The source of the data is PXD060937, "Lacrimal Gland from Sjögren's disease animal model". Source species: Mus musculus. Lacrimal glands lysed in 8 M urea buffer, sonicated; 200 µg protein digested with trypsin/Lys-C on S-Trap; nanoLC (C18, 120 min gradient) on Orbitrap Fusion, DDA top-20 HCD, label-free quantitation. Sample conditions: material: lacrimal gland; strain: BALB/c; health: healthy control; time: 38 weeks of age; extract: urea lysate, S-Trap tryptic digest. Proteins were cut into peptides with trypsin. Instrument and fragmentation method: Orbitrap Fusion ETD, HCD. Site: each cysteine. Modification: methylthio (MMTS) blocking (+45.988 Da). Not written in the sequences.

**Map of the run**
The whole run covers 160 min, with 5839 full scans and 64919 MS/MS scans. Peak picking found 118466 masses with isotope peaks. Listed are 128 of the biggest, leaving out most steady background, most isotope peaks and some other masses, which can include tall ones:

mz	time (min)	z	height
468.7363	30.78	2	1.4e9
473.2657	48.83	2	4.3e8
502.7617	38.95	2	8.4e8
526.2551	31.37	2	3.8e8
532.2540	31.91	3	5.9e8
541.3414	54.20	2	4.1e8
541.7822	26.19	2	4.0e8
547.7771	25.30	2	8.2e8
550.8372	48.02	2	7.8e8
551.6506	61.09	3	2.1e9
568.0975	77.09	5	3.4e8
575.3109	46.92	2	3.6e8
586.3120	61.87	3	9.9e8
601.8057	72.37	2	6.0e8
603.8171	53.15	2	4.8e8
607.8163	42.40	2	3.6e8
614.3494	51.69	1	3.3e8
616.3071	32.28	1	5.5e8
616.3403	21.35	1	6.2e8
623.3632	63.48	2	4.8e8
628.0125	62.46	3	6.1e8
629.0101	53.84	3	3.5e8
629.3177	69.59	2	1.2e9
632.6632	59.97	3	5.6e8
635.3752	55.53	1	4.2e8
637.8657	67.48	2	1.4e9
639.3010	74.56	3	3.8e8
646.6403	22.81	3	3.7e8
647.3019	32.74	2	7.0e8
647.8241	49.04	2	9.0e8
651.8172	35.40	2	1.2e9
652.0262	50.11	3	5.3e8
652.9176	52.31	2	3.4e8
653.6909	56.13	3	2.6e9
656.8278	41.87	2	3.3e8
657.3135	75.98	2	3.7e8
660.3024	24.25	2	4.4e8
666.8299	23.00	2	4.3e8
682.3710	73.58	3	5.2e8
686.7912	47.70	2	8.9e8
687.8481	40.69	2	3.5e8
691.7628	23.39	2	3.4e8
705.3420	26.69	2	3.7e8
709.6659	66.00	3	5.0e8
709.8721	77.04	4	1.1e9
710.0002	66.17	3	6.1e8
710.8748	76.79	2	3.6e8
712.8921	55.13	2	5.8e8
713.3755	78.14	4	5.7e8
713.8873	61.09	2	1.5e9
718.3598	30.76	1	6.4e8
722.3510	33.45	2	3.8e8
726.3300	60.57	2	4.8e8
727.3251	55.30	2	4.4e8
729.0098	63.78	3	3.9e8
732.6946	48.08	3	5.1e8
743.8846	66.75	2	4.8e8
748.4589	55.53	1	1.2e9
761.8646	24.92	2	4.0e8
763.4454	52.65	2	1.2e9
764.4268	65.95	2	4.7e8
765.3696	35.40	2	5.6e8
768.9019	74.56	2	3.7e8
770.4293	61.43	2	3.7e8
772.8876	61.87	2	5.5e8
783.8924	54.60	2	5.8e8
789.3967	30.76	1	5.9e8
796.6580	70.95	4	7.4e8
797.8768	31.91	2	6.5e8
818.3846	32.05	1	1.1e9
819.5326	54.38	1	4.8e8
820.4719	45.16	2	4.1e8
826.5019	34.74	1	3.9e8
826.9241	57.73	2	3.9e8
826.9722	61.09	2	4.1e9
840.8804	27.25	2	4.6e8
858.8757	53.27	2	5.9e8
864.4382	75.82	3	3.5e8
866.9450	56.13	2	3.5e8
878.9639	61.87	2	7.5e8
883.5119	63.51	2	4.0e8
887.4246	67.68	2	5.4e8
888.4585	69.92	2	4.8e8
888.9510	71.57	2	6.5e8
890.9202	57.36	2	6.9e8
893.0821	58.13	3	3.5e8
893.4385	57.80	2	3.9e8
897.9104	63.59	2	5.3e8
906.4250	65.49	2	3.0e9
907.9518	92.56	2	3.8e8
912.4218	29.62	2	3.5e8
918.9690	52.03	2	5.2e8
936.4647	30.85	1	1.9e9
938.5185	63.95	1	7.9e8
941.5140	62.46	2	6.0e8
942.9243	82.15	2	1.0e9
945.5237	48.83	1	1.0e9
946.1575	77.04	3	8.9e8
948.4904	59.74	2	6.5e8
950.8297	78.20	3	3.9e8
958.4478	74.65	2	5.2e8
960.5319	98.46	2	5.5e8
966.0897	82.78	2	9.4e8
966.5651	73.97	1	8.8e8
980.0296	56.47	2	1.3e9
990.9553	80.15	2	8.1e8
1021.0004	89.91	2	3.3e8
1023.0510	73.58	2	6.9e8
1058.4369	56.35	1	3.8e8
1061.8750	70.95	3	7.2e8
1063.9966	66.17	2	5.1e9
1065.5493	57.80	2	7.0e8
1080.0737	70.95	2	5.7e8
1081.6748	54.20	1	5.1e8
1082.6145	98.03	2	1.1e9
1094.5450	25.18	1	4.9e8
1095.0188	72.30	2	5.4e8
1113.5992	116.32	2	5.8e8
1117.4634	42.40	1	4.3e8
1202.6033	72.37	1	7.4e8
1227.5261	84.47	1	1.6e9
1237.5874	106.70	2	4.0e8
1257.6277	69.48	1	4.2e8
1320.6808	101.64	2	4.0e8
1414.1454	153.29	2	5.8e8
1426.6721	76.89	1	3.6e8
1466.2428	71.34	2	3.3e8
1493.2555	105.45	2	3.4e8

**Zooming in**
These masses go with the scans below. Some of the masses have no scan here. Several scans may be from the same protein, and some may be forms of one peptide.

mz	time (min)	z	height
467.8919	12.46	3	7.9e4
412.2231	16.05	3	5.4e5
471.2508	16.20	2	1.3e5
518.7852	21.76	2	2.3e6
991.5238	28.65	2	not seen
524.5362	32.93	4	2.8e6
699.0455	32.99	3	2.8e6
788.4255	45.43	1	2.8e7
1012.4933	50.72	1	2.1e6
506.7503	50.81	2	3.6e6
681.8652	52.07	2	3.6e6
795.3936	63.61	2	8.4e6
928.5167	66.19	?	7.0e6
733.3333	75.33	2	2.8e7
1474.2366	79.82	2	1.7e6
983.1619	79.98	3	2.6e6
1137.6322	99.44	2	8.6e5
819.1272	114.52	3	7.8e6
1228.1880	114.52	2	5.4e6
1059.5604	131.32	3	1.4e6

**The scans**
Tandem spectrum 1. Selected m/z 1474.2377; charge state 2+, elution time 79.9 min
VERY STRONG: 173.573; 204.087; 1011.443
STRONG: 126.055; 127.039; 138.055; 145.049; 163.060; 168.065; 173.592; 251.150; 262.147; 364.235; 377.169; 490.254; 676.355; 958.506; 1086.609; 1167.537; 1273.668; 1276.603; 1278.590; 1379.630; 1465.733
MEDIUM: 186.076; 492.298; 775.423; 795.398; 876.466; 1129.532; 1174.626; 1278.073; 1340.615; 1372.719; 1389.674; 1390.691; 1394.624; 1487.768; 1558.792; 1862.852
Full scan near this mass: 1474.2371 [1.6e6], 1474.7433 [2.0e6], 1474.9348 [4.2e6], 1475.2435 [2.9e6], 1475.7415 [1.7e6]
Explained peaks: 377.17 (y3 +DDK), 490.25 (y4 +I), 676.36 (y6 +SV), 775.42 (y7 +V), 876.47 (y8 +T), 1086.61 (y10 +PL), 1487.77 (y14), 1558.79 (y15 +A), 251.15 (b2 +LH), 364.24 (b3 +L), 492.30 (b4 +Q), 795.40 (b7 +STD), 1129.53 (b10 +YGN), 1276.60 (b11 +F), 1389.67 (b12 +L), 1465.73 (prec-17^2+)
Best candidate: LHLQSTDYGNFLANEASPLTVSVIDDK, high, 99%
Source protein: V-type proton ATPase subunit d 1 (Atp6v0d1, P51863)

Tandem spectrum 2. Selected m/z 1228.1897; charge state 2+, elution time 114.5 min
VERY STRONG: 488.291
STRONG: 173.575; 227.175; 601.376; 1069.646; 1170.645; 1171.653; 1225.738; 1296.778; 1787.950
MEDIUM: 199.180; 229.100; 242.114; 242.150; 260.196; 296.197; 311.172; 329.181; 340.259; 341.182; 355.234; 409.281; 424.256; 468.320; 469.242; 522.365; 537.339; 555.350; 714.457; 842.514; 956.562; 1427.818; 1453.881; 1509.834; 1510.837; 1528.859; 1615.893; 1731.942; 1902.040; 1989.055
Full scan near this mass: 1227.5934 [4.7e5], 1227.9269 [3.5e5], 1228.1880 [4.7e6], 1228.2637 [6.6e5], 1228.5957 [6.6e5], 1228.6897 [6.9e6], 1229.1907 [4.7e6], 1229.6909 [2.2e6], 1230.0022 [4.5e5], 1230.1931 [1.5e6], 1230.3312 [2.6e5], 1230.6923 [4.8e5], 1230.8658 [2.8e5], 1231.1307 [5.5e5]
Explained peaks: 260.20 (y2 +IK), 488.29 (y4 +PM), 601.38 (y5 +L), 714.46 (y6 +L), 842.51 (y7 +Q), 956.56 (y8 +N), 1069.65 (y9 +L), 1225.74 (y11 +GV), 1296.78 (y12 +A), 1427.82 (y13 +M), 1528.86 (y14 +T), 1615.89 (y15 +S), 1787.95 (y17 +GD), 1171.65 (y22^2+), 227.18 (b2 +LL), 340.26 (b3 +L), 468.32 (b4 +Q), 555.35 (b5 +S), 1510.84 (y14-18), 537.34 (b5-18), 199.18 (a2), 229.10 (internal PM), 242.15 (internal LQ), 311.17 (internal LQS-18), 329.18 (internal LQS), 355.23 (internal LLQ)
Best candidate: LLLQSLGDSTMAGVLNQLLPMIK, high, 99%
Source protein: Sec1 family domain-containing protein 2 (Scfd2, Q8BTY8)

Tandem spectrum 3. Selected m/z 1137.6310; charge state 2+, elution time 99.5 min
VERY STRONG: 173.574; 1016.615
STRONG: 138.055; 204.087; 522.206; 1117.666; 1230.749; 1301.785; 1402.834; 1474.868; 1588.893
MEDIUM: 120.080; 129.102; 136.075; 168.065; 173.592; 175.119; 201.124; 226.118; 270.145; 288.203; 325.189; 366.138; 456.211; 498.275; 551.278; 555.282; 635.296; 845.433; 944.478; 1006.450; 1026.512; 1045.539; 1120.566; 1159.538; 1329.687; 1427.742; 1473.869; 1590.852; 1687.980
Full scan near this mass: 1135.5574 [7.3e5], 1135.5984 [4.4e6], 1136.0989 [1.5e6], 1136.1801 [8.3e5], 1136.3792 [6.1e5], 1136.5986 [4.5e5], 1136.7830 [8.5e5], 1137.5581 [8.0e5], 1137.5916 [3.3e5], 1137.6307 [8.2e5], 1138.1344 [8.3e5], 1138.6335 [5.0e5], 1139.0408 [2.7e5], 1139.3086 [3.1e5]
Explained peaks: 175.12 (y1 +R), 288.20 (y2 +I), 1016.62 (y8), 1117.67 (y9 +T), 1230.75 (y10 +L), 1301.79 (y11 +A), 1402.83 (y12 +T), 1473.87 (y13 +A), 1588.89 (y14 +D), 1687.98 (y15 +V), 201.12 (b2 +LS), 270.15 (b3-18), 1026.51 (b11-18), 136.08 (imm(Y)), 1474.87 (y13 isotope)
Best candidate: LSSLGEVDATALTPELLLYIR, high, 99%
Source protein: Sec1 family domain-containing protein 2 (Scfd2, Q8BTY8)

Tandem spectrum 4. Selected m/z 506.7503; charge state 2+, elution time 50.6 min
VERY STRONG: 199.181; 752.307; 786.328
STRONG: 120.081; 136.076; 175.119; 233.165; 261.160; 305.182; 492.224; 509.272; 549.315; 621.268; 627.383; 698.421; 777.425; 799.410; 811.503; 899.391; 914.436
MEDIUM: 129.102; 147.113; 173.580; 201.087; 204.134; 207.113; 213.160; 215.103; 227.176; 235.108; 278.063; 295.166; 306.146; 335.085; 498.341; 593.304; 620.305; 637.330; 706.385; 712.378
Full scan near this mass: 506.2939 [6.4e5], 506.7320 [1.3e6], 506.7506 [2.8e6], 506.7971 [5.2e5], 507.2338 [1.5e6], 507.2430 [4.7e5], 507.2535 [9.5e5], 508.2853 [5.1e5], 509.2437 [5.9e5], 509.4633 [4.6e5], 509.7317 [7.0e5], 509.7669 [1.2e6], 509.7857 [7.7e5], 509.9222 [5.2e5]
Explained peaks: 147.11 (y1 +K), 204.13 (y2 +G), 305.18 (y3 +T), 509.27 (y5 +GF), 637.33 (y6 +Q), 786.33 (y7 +C), 227.18 (b2 +II), 129.10 (y1-18), 620.31 (y6-17), 199.18 (a2), 306.15 (internal GFT), 335.09 (internal CQG), 120.08 (imm(F))
Best candidate: IICQGFTGK, high, 99%
Source protein: Succinate--CoA ligase [ADP/GDP-forming] subunit alpha, mitochondrial (Suclg1, Q9WUM5)
Looks chimeric with: AELAELPLR (2+), giving 175.12 (y1), 201.09 (b2), 498.34 (y4), 627.38 (y5), 698.42 (y6), 811.50 (y7)

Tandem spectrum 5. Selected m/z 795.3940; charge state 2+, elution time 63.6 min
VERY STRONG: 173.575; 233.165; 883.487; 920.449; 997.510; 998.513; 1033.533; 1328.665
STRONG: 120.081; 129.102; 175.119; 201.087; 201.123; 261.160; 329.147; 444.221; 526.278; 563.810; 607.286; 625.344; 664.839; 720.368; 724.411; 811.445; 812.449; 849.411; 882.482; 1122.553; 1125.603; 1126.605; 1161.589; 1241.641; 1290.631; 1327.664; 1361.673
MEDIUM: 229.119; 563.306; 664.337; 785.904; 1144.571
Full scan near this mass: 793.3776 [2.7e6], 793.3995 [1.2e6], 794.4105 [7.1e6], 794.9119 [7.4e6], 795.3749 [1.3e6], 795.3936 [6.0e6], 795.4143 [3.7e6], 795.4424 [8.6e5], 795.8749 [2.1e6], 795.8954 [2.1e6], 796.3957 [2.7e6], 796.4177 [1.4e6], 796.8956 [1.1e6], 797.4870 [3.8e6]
Explained peaks: 175.12 (y1 +R), 444.22 (y4 +GPD), 607.29 (y5 +Y), 720.37 (y6 +I), 849.41 (y7 +E), 920.45 (y8 +A), 1033.53 (y9 +L), 1161.59 (y10 +Q), 1290.63 (y11 +E), 1361.67 (y12 +A), 229.12 (b2 +EV), 1144.57 (y10-17), 201.12 (a2), 329.15 (internal AEQ)
Best candidate: EVAEQLAEIYGPDR, high, 99%
Source protein: Dolichol-phosphate mannosyltransferase subunit 1 (Dpm1, O70152)
Looks chimeric with: FISDKDASVVGFFR (2+), giving 261.16 (b2), 526.28 (y4), 625.34 (y5), 724.41 (y6), 811.45 (y7), 882.48 (y8), 997.51 (y9), 1125.60 (y10), 1327.66 (y12)

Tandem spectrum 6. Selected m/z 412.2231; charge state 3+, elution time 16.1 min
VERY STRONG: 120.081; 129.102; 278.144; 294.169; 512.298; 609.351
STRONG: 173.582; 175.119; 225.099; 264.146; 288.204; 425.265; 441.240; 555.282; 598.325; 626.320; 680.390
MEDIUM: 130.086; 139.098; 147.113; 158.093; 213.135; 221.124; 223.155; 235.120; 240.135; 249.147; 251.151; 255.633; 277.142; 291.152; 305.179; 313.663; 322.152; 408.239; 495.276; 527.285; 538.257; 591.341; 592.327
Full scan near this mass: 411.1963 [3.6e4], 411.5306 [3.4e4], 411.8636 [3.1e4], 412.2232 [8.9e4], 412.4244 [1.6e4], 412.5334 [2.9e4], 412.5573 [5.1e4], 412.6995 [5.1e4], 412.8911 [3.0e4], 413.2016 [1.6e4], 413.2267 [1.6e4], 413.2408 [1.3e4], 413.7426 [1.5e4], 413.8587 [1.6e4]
Explained peaks: 175.12 (y1 +R), 288.20 (y2 +I), 425.27 (y3 +H), 213.14 (y3^2+), 512.30 (y4 +S), 609.35 (y5 +P), 305.18 (y5^2+), 680.39 (y6 +A), 294.17 (b2 +RH), 441.24 (b3 +F), 221.12 (b3^2+), 555.28 (b4 +N), 278.14 (b4^2+), 626.32 (b5 +A), 313.66 (b5^2+), 158.09 (y1-17), 408.24 (y3-17), 495.28 (y4-17), 591.34 (y5-18), 592.33 (y5-17), 277.14 (b2-17), 538.26 (b4-17), 527.29 (a4), 598.33 (a5), 223.16 (internal HI-28), 225.10 (internal SH), 251.15 (internal HI), 322.15 (internal PSH), 120.08 (imm(F))
Best candidate: RHFNAPSHIR, high, 99%
Source protein: Large ribosomal subunit protein uL24 (Rpl26, P61255)

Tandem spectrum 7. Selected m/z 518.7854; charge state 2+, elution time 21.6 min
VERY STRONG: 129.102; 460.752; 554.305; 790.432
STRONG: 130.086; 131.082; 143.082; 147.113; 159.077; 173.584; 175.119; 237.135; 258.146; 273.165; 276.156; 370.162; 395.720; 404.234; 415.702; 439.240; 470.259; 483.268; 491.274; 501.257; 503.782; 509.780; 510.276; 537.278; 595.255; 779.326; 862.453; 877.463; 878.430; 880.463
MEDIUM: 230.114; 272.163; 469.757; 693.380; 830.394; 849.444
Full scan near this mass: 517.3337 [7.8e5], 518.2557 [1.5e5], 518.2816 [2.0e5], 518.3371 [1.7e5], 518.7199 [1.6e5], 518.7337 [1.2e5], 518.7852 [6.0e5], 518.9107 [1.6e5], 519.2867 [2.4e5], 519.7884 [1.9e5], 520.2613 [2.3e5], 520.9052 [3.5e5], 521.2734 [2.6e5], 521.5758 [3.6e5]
Explained peaks: 175.12 (y1 +R), 554.31 (y5), 404.23 (y7^2+ +PR), 143.08 (b2 +AA), 230.11 (b3 +S), 483.27 (b5 +PR), 862.45 (b9), 537.28 (y5-17), 693.38 (y6-17), 790.43 (y7-17), 395.72 (y7-17^2+), 877.46 (y8-17), 439.24 (y8-17^2+), 509.78 (prec-18^2+), 510.28 (prec-17^2+), 131.08 (internal AS-28), 159.08 (internal AS)
Best candidate: AASPRPPQGR, low, 60%
Source protein: Dolichol-phosphate mannosyltransferase subunit 1 (Dpm1, O70152), if the peptide is right

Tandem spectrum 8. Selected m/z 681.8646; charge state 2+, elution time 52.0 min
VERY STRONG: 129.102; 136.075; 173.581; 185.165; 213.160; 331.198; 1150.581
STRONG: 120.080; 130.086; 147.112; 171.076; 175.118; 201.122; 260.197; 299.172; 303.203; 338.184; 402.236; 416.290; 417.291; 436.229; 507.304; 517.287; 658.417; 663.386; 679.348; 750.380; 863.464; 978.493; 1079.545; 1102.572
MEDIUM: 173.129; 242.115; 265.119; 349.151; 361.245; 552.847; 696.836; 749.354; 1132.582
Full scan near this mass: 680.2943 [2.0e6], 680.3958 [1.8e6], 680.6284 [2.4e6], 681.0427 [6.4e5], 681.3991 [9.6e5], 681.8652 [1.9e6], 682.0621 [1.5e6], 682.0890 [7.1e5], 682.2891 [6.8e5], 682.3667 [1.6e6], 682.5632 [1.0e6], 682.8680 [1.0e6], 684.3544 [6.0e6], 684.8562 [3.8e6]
Explained peaks: 147.11 (y1 +K), 331.20 (y3 +P(+15.99)A), 402.24 (y4 +A), 679.35 (y6 +NY), 750.38 (y7 +A), 863.46 (y8 +L), 978.49 (y9 +D), 1079.55 (y10 +T), 1150.58 (y11 +A), 213.16 (b2 +VI), 129.10 (y1-18), 130.09 (y1-17), 201.12 (y2-17), 1132.58 (y11-18), 185.17 (a2), 299.17 (internal LAN), 349.15 (internal ANY), 136.08 (imm(Y))
Best candidate: VIATDLANYAP(+15.99)AK, medium, 75%
Source protein: Sec1 family domain-containing protein 2 (Scfd2, Q8BTY8), if the peptide is right

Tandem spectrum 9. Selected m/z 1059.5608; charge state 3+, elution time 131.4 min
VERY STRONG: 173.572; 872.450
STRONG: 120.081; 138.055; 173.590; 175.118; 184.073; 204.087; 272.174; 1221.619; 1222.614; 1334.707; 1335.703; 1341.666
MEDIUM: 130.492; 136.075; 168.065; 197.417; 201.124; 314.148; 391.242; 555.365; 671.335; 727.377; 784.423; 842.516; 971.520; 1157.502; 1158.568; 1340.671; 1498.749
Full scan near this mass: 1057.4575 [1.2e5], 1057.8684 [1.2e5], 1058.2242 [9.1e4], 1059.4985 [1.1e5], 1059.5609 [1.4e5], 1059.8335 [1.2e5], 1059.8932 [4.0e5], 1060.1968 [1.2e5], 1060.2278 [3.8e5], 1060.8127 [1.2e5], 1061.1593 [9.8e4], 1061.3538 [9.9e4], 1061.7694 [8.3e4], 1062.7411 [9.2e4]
Explained peaks: 175.12 (y1 +R), 872.45 (y8), 971.52 (y9 +V), 1221.62 (y11 +YS), 1334.71 (y12 +I), 1340.67 (b12), 136.08 (imm(Y)), 1222.61 (y11 isotope), 1335.70 (y12 isotope), 1341.67 (b12 isotope)
Best candidate: TSDDLNPEELLILLIYIYSVPGDVTLDR, low, 60%
Source protein: Sec1 family domain-containing protein 2 (Scfd2, Q8BTY8), if the peptide is right

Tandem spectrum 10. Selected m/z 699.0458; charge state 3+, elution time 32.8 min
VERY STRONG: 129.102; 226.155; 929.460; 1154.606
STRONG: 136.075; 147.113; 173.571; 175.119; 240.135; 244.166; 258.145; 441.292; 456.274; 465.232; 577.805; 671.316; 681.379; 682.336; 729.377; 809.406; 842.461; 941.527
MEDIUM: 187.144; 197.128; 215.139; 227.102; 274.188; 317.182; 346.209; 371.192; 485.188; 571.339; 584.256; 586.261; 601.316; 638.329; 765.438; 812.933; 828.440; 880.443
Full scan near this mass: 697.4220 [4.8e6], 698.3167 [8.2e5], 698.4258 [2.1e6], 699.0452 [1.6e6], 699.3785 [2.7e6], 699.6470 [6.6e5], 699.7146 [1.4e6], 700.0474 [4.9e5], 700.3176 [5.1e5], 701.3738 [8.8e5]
Explained peaks: 147.11 (y1 +K), 346.21 (y3 +AQ), 929.46 (y8), 465.23 (y8^2+), 1154.61 (y10 +PK), 577.81 (y10^2+), 215.14 (b2 +LT), 601.32 (b5 +EKE), 729.38 (b6 +Q), 842.46 (b7 +I), 941.53 (b8 +V), 129.10 (y1-18), 258.15 (y2-17), 197.13 (b2-18), 187.14 (a2), 226.16 (internal PK), 227.10 (internal PE), 371.19 (internal EQI), 485.19 (internal PEEE), 584.26 (internal PEEEV)
Best candidate: LTEKEQIVPKPEEEVAQK, fairly high, 90%
Source protein: Large ribosomal subunit protein uL22 (Rpl17, Q9CPR4)

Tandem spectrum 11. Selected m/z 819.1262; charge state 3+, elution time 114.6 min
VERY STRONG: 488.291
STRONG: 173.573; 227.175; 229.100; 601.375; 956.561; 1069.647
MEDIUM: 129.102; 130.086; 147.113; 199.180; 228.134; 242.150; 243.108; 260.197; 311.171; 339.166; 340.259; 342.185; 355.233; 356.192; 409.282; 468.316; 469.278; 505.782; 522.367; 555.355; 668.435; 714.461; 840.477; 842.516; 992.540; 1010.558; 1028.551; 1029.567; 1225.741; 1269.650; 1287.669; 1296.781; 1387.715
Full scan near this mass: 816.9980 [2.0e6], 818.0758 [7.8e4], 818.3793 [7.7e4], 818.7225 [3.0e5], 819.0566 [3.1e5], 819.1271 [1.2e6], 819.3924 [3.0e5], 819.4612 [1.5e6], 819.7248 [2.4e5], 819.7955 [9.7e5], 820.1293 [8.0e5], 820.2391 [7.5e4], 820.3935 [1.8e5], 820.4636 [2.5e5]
Same neutral mass as scan 2, at another charge and at about the same time. Recurring here: that scan's y4, y5, y6, y7, y8, y9, y11 and y12.
Explained peaks: 147.11 (y1 +K), 260.20 (y2 +I), 488.29 (y4 +PM), 601.38 (y5 +L), 714.46 (y6 +L), 842.52 (y7 +Q), 956.56 (y8 +N), 1069.65 (y9 +L), 1225.74 (y11 +GV), 1296.78 (y12 +A), 227.18 (b2 +LL), 340.26 (b3 +L), 468.32 (b4 +Q), 555.36 (b5 +S), 668.44 (b6 +L), 840.48 (b8 +GD), 1028.55 (b10 +ST), 1287.67 (b13 +MAG), 129.10 (y1-18), 130.09 (y1-17), 1010.56 (b10-18), 1269.65 (b13-18), 199.18 (a2), 228.13 (internal LN), 229.10 (internal PM), 242.15 (internal LQ), 243.11 (internal NQ), 342.19 (internal LPM), 355.23 (internal LLQ), 356.19 (internal LNQ), 469.28 (internal LNQL)
Best candidate: LLLQSLGDSTMAGVLNQLLPMIK, high, 99%
Source protein: Sec1 family domain-containing protein 2 (Scfd2, Q8BTY8)

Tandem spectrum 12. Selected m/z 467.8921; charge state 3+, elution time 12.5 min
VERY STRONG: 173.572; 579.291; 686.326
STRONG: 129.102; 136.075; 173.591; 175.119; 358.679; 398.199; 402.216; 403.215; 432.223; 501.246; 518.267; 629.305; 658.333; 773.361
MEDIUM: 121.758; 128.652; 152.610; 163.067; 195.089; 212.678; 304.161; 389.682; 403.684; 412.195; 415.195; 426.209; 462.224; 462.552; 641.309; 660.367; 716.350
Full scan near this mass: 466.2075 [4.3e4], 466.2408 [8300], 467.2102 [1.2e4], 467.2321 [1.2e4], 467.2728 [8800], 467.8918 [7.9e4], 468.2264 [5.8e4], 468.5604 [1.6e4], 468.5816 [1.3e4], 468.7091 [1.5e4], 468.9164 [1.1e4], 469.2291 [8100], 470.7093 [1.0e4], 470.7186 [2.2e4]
Explained peaks: 175.12 (y1 +R), 304.16 (y2 +E), 432.22 (y3 +Q), 579.29 (y4 +F), 716.35 (y5 +H), 358.68 (y5^2+), 773.36 (y6 +G), 501.25 (b5), 629.31 (b6 +Q), 686.33 (b7 +G), 412.20 (b8^2+ +H), 415.20 (y3-17), 426.21 (b4-18), 403.68 (b8-17^2+), 658.33 (a7), 462.22 (prec-17^3+), 195.09 (internal GH)
Best candidate: REASGQGHFQER, high, 99%
Source protein: DENN domain-containing protein 2D (Dennd2d, Q91VV4)

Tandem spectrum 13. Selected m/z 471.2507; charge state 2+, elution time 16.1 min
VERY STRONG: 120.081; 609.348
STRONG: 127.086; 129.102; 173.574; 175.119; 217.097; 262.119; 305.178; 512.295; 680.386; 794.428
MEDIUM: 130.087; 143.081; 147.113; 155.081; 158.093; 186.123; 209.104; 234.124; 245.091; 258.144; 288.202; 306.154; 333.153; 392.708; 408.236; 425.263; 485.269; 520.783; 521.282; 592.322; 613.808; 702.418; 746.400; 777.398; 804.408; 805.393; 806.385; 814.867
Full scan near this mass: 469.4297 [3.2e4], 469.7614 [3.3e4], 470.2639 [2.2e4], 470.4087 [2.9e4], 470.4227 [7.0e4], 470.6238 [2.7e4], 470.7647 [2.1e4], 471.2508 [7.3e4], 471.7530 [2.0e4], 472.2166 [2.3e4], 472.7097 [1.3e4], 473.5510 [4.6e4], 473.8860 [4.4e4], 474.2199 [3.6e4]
Against scan 6, this peptide measures about 293.16 Da lighter. The peaks in common include scan 6's y1, y2, y3, y4, y5, y5^2+ and y6. Moved by the same mass: scan 6's b4 to 262.12 (b2 here), b5 to 333.15 (b3 here).
Explained peaks: 175.12 (y1 +R), 288.20 (y2 +I), 425.26 (y3 +H), 512.30 (y4 +S), 609.35 (y5 +P), 305.18 (y5^2+), 680.39 (y6 +A), 794.43 (y7 +N), 262.12 (b2 +FN), 333.15 (b3 +A), 158.09 (y1-17), 408.24 (y3-17), 592.32 (y5-17), 777.40 (y7-17), 245.09 (b2-17), 234.12 (a2), 120.08 (imm(F))
Best candidate: FNAPSHIR, high, 99%
Source protein: Large ribosomal subunit protein uL24 (Rpl26, P61255)

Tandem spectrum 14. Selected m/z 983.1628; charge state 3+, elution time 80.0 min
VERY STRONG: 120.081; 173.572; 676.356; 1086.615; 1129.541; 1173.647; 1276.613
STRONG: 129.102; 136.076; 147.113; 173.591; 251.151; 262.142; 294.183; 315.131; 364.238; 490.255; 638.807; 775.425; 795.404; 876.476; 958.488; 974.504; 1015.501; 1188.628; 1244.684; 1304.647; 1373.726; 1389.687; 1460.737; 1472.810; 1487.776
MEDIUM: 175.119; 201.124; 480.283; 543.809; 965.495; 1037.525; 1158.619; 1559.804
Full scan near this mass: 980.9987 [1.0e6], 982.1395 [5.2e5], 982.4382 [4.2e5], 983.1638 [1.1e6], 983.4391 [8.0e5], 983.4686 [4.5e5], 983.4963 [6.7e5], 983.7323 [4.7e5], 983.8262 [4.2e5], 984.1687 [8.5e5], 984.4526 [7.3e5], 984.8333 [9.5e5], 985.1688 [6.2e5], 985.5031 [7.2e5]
Same neutral mass as scan 1, in a different charge state and at about the same time. The peaks in common include that scan's b11, b12, y4, y6, y7, y8, y10 and y14.
Explained peaks: 147.11 (y1 +K), 262.14 (y2 +D), 490.26 (y4 +ID), 676.36 (y6 +SV), 775.43 (y7 +V), 876.48 (y8 +T), 1086.62 (y10 +PL), 543.81 (y10^2+), 1173.65 (y11 +S), 1244.68 (y12 +A), 1373.73 (y13 +E), 1487.78 (y14 +N), 251.15 (b2 +LH), 364.24 (b3 +L), 795.40 (b7), 1015.50 (b9 +YG), 1129.54 (b10 +N), 1276.61 (b11 +F), 638.81 (b11^2+), 1389.69 (b12 +L), 1460.74 (b13 +A), 129.10 (y1-18), 958.49 (y18-17^2+), 201.12 (internal TV), 315.13 (internal ANE), 120.08 (imm(F)), 136.08 (imm(Y))
Best candidate: LHLQSTDYGNFLANEASPLTVSVIDDK, high, 99%
Source protein: V-type proton ATPase subunit d 1 (Atp6v0d1, P51863)

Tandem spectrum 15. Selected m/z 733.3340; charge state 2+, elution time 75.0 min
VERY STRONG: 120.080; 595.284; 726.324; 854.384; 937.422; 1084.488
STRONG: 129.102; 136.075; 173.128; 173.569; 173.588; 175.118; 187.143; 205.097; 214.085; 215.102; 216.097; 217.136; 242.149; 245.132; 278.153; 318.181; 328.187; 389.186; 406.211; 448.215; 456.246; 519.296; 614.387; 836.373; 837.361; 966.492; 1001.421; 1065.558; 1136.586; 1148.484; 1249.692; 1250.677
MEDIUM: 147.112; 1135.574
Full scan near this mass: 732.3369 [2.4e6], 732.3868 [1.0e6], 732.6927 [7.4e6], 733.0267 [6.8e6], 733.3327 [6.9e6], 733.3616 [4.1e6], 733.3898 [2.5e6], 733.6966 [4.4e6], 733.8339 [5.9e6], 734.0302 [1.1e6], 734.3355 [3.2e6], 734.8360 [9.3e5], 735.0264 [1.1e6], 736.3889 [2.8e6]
Explained peaks: 175.12 (y1 +R), 448.22 (y4 +SGE), 595.28 (y5 +F), 726.32 (y6 +M), 854.38 (y7 +Q), 1001.42 (y8 +M(+15.99)), 1148.48 (y9 +F), 205.10 (b2 +FG), 318.18 (b3 +I), 836.37 (y7-18), 837.36 (y7-17), 937.42 (y8-64), 1084.49 (y9-64), 120.08 (imm(F))
Best candidate: FGIFM(+15.99)QMFSGER, high, 99%
Source protein: Lacrein (Gm1553, Q66VB7)

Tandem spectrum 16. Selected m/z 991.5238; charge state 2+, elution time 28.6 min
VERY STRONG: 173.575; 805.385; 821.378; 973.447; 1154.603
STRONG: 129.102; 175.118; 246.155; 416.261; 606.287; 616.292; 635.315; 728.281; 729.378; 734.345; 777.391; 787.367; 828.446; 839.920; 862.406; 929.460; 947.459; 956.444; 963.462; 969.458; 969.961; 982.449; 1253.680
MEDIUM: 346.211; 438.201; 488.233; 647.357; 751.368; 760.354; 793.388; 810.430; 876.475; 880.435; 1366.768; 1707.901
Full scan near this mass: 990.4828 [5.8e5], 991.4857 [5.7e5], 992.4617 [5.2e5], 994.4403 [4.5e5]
Against scan 10, this peptide measures about 113.08 Da lighter. Shared peaks include scan 10's y3, y8 and y10. Moved by the same mass: that scan's b5 to 488.23 (b4 here), b6 to 616.29 (b5 here), b7 to 729.38 (b6 here), b8 to 828.45 (b7 here).
Explained peaks: 346.21 (y3 +AQK), 929.46 (y8), 1154.60 (y10 +PK), 1253.68 (y11 +V), 1366.77 (y12 +I), 876.48 (y15^2+ +KEQ), 488.23 (b4), 616.29 (b5 +Q), 729.38 (b6 +I), 828.45 (b7 +V), 1707.90 (b15), 129.10 (y1-18), 810.43 (b7-18)
Best candidate: TEKEQIVPKPEEEVAQK, high, 99%
Source protein: Large ribosomal subunit protein uL22 (Rpl17, Q9CPR4)

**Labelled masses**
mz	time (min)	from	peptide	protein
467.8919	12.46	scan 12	REASGQGHFQER	Dennd2d
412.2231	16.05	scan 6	RHFNAPSHIR	Rpl26
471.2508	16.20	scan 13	FNAPSHIR	Rpl26
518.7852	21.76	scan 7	AASPRPPQGR (uncertain)	Dpm1, if the peptide is right
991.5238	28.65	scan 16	TEKEQIVPKPEEEVAQK	Rpl17
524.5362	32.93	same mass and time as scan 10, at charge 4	LTEKEQIVPKPEEEVAQK	Rpl17
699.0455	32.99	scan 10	LTEKEQIVPKPEEEVAQK	Rpl17
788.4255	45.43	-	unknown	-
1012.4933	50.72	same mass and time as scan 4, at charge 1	IICQGFTGK	Suclg1
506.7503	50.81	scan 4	IICQGFTGK	Suclg1
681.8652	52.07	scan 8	VIATDLANYAP(+15.99)AK (uncertain)	Scfd2, if the peptide is right
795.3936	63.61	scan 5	EVAEQLAEIYGPDR	Dpm1
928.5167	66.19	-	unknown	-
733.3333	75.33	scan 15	FGIFM(+15.99)QMFSGER	Lacrein (Q66VB7)
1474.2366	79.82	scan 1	LHLQSTDYGNFLANEASPLTVSVIDDK	Atp6v0d1
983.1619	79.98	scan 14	LHLQSTDYGNFLANEASPLTVSVIDDK	Atp6v0d1
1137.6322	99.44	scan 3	LSSLGEVDATALTPELLLYIR	Scfd2
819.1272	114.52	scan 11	LLLQSLGDSTMAGVLNQLLPMIK	Scfd2
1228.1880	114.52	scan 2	LLLQSLGDSTMAGVLNQLLPMIK	Scfd2
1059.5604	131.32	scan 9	TSDDLNPEELLILLIYIYSVPGDVTLDR (uncertain)	Scfd2, if the peptide is right

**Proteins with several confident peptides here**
- Scans 2, 3 and 11: 2 peptides of Sec1 family domain-containing protein 2 (Scfd2, Q8BTY8). These scans cover residues 197-217 and 434-456 of its 684 residues. Scans 8 and 9 may belong here too.
- Scans 6 and 13: 2 peptides of Large ribosomal subunit protein uL24 (Rpl26, P61255). These scans cover residues 17-26 of its 145 residues.
- Scans 10 and 16: 2 peptides of Large ribosomal subunit protein uL22 (Rpl17, Q9CPR4). These scans cover residues 150-167 of its 184 residues.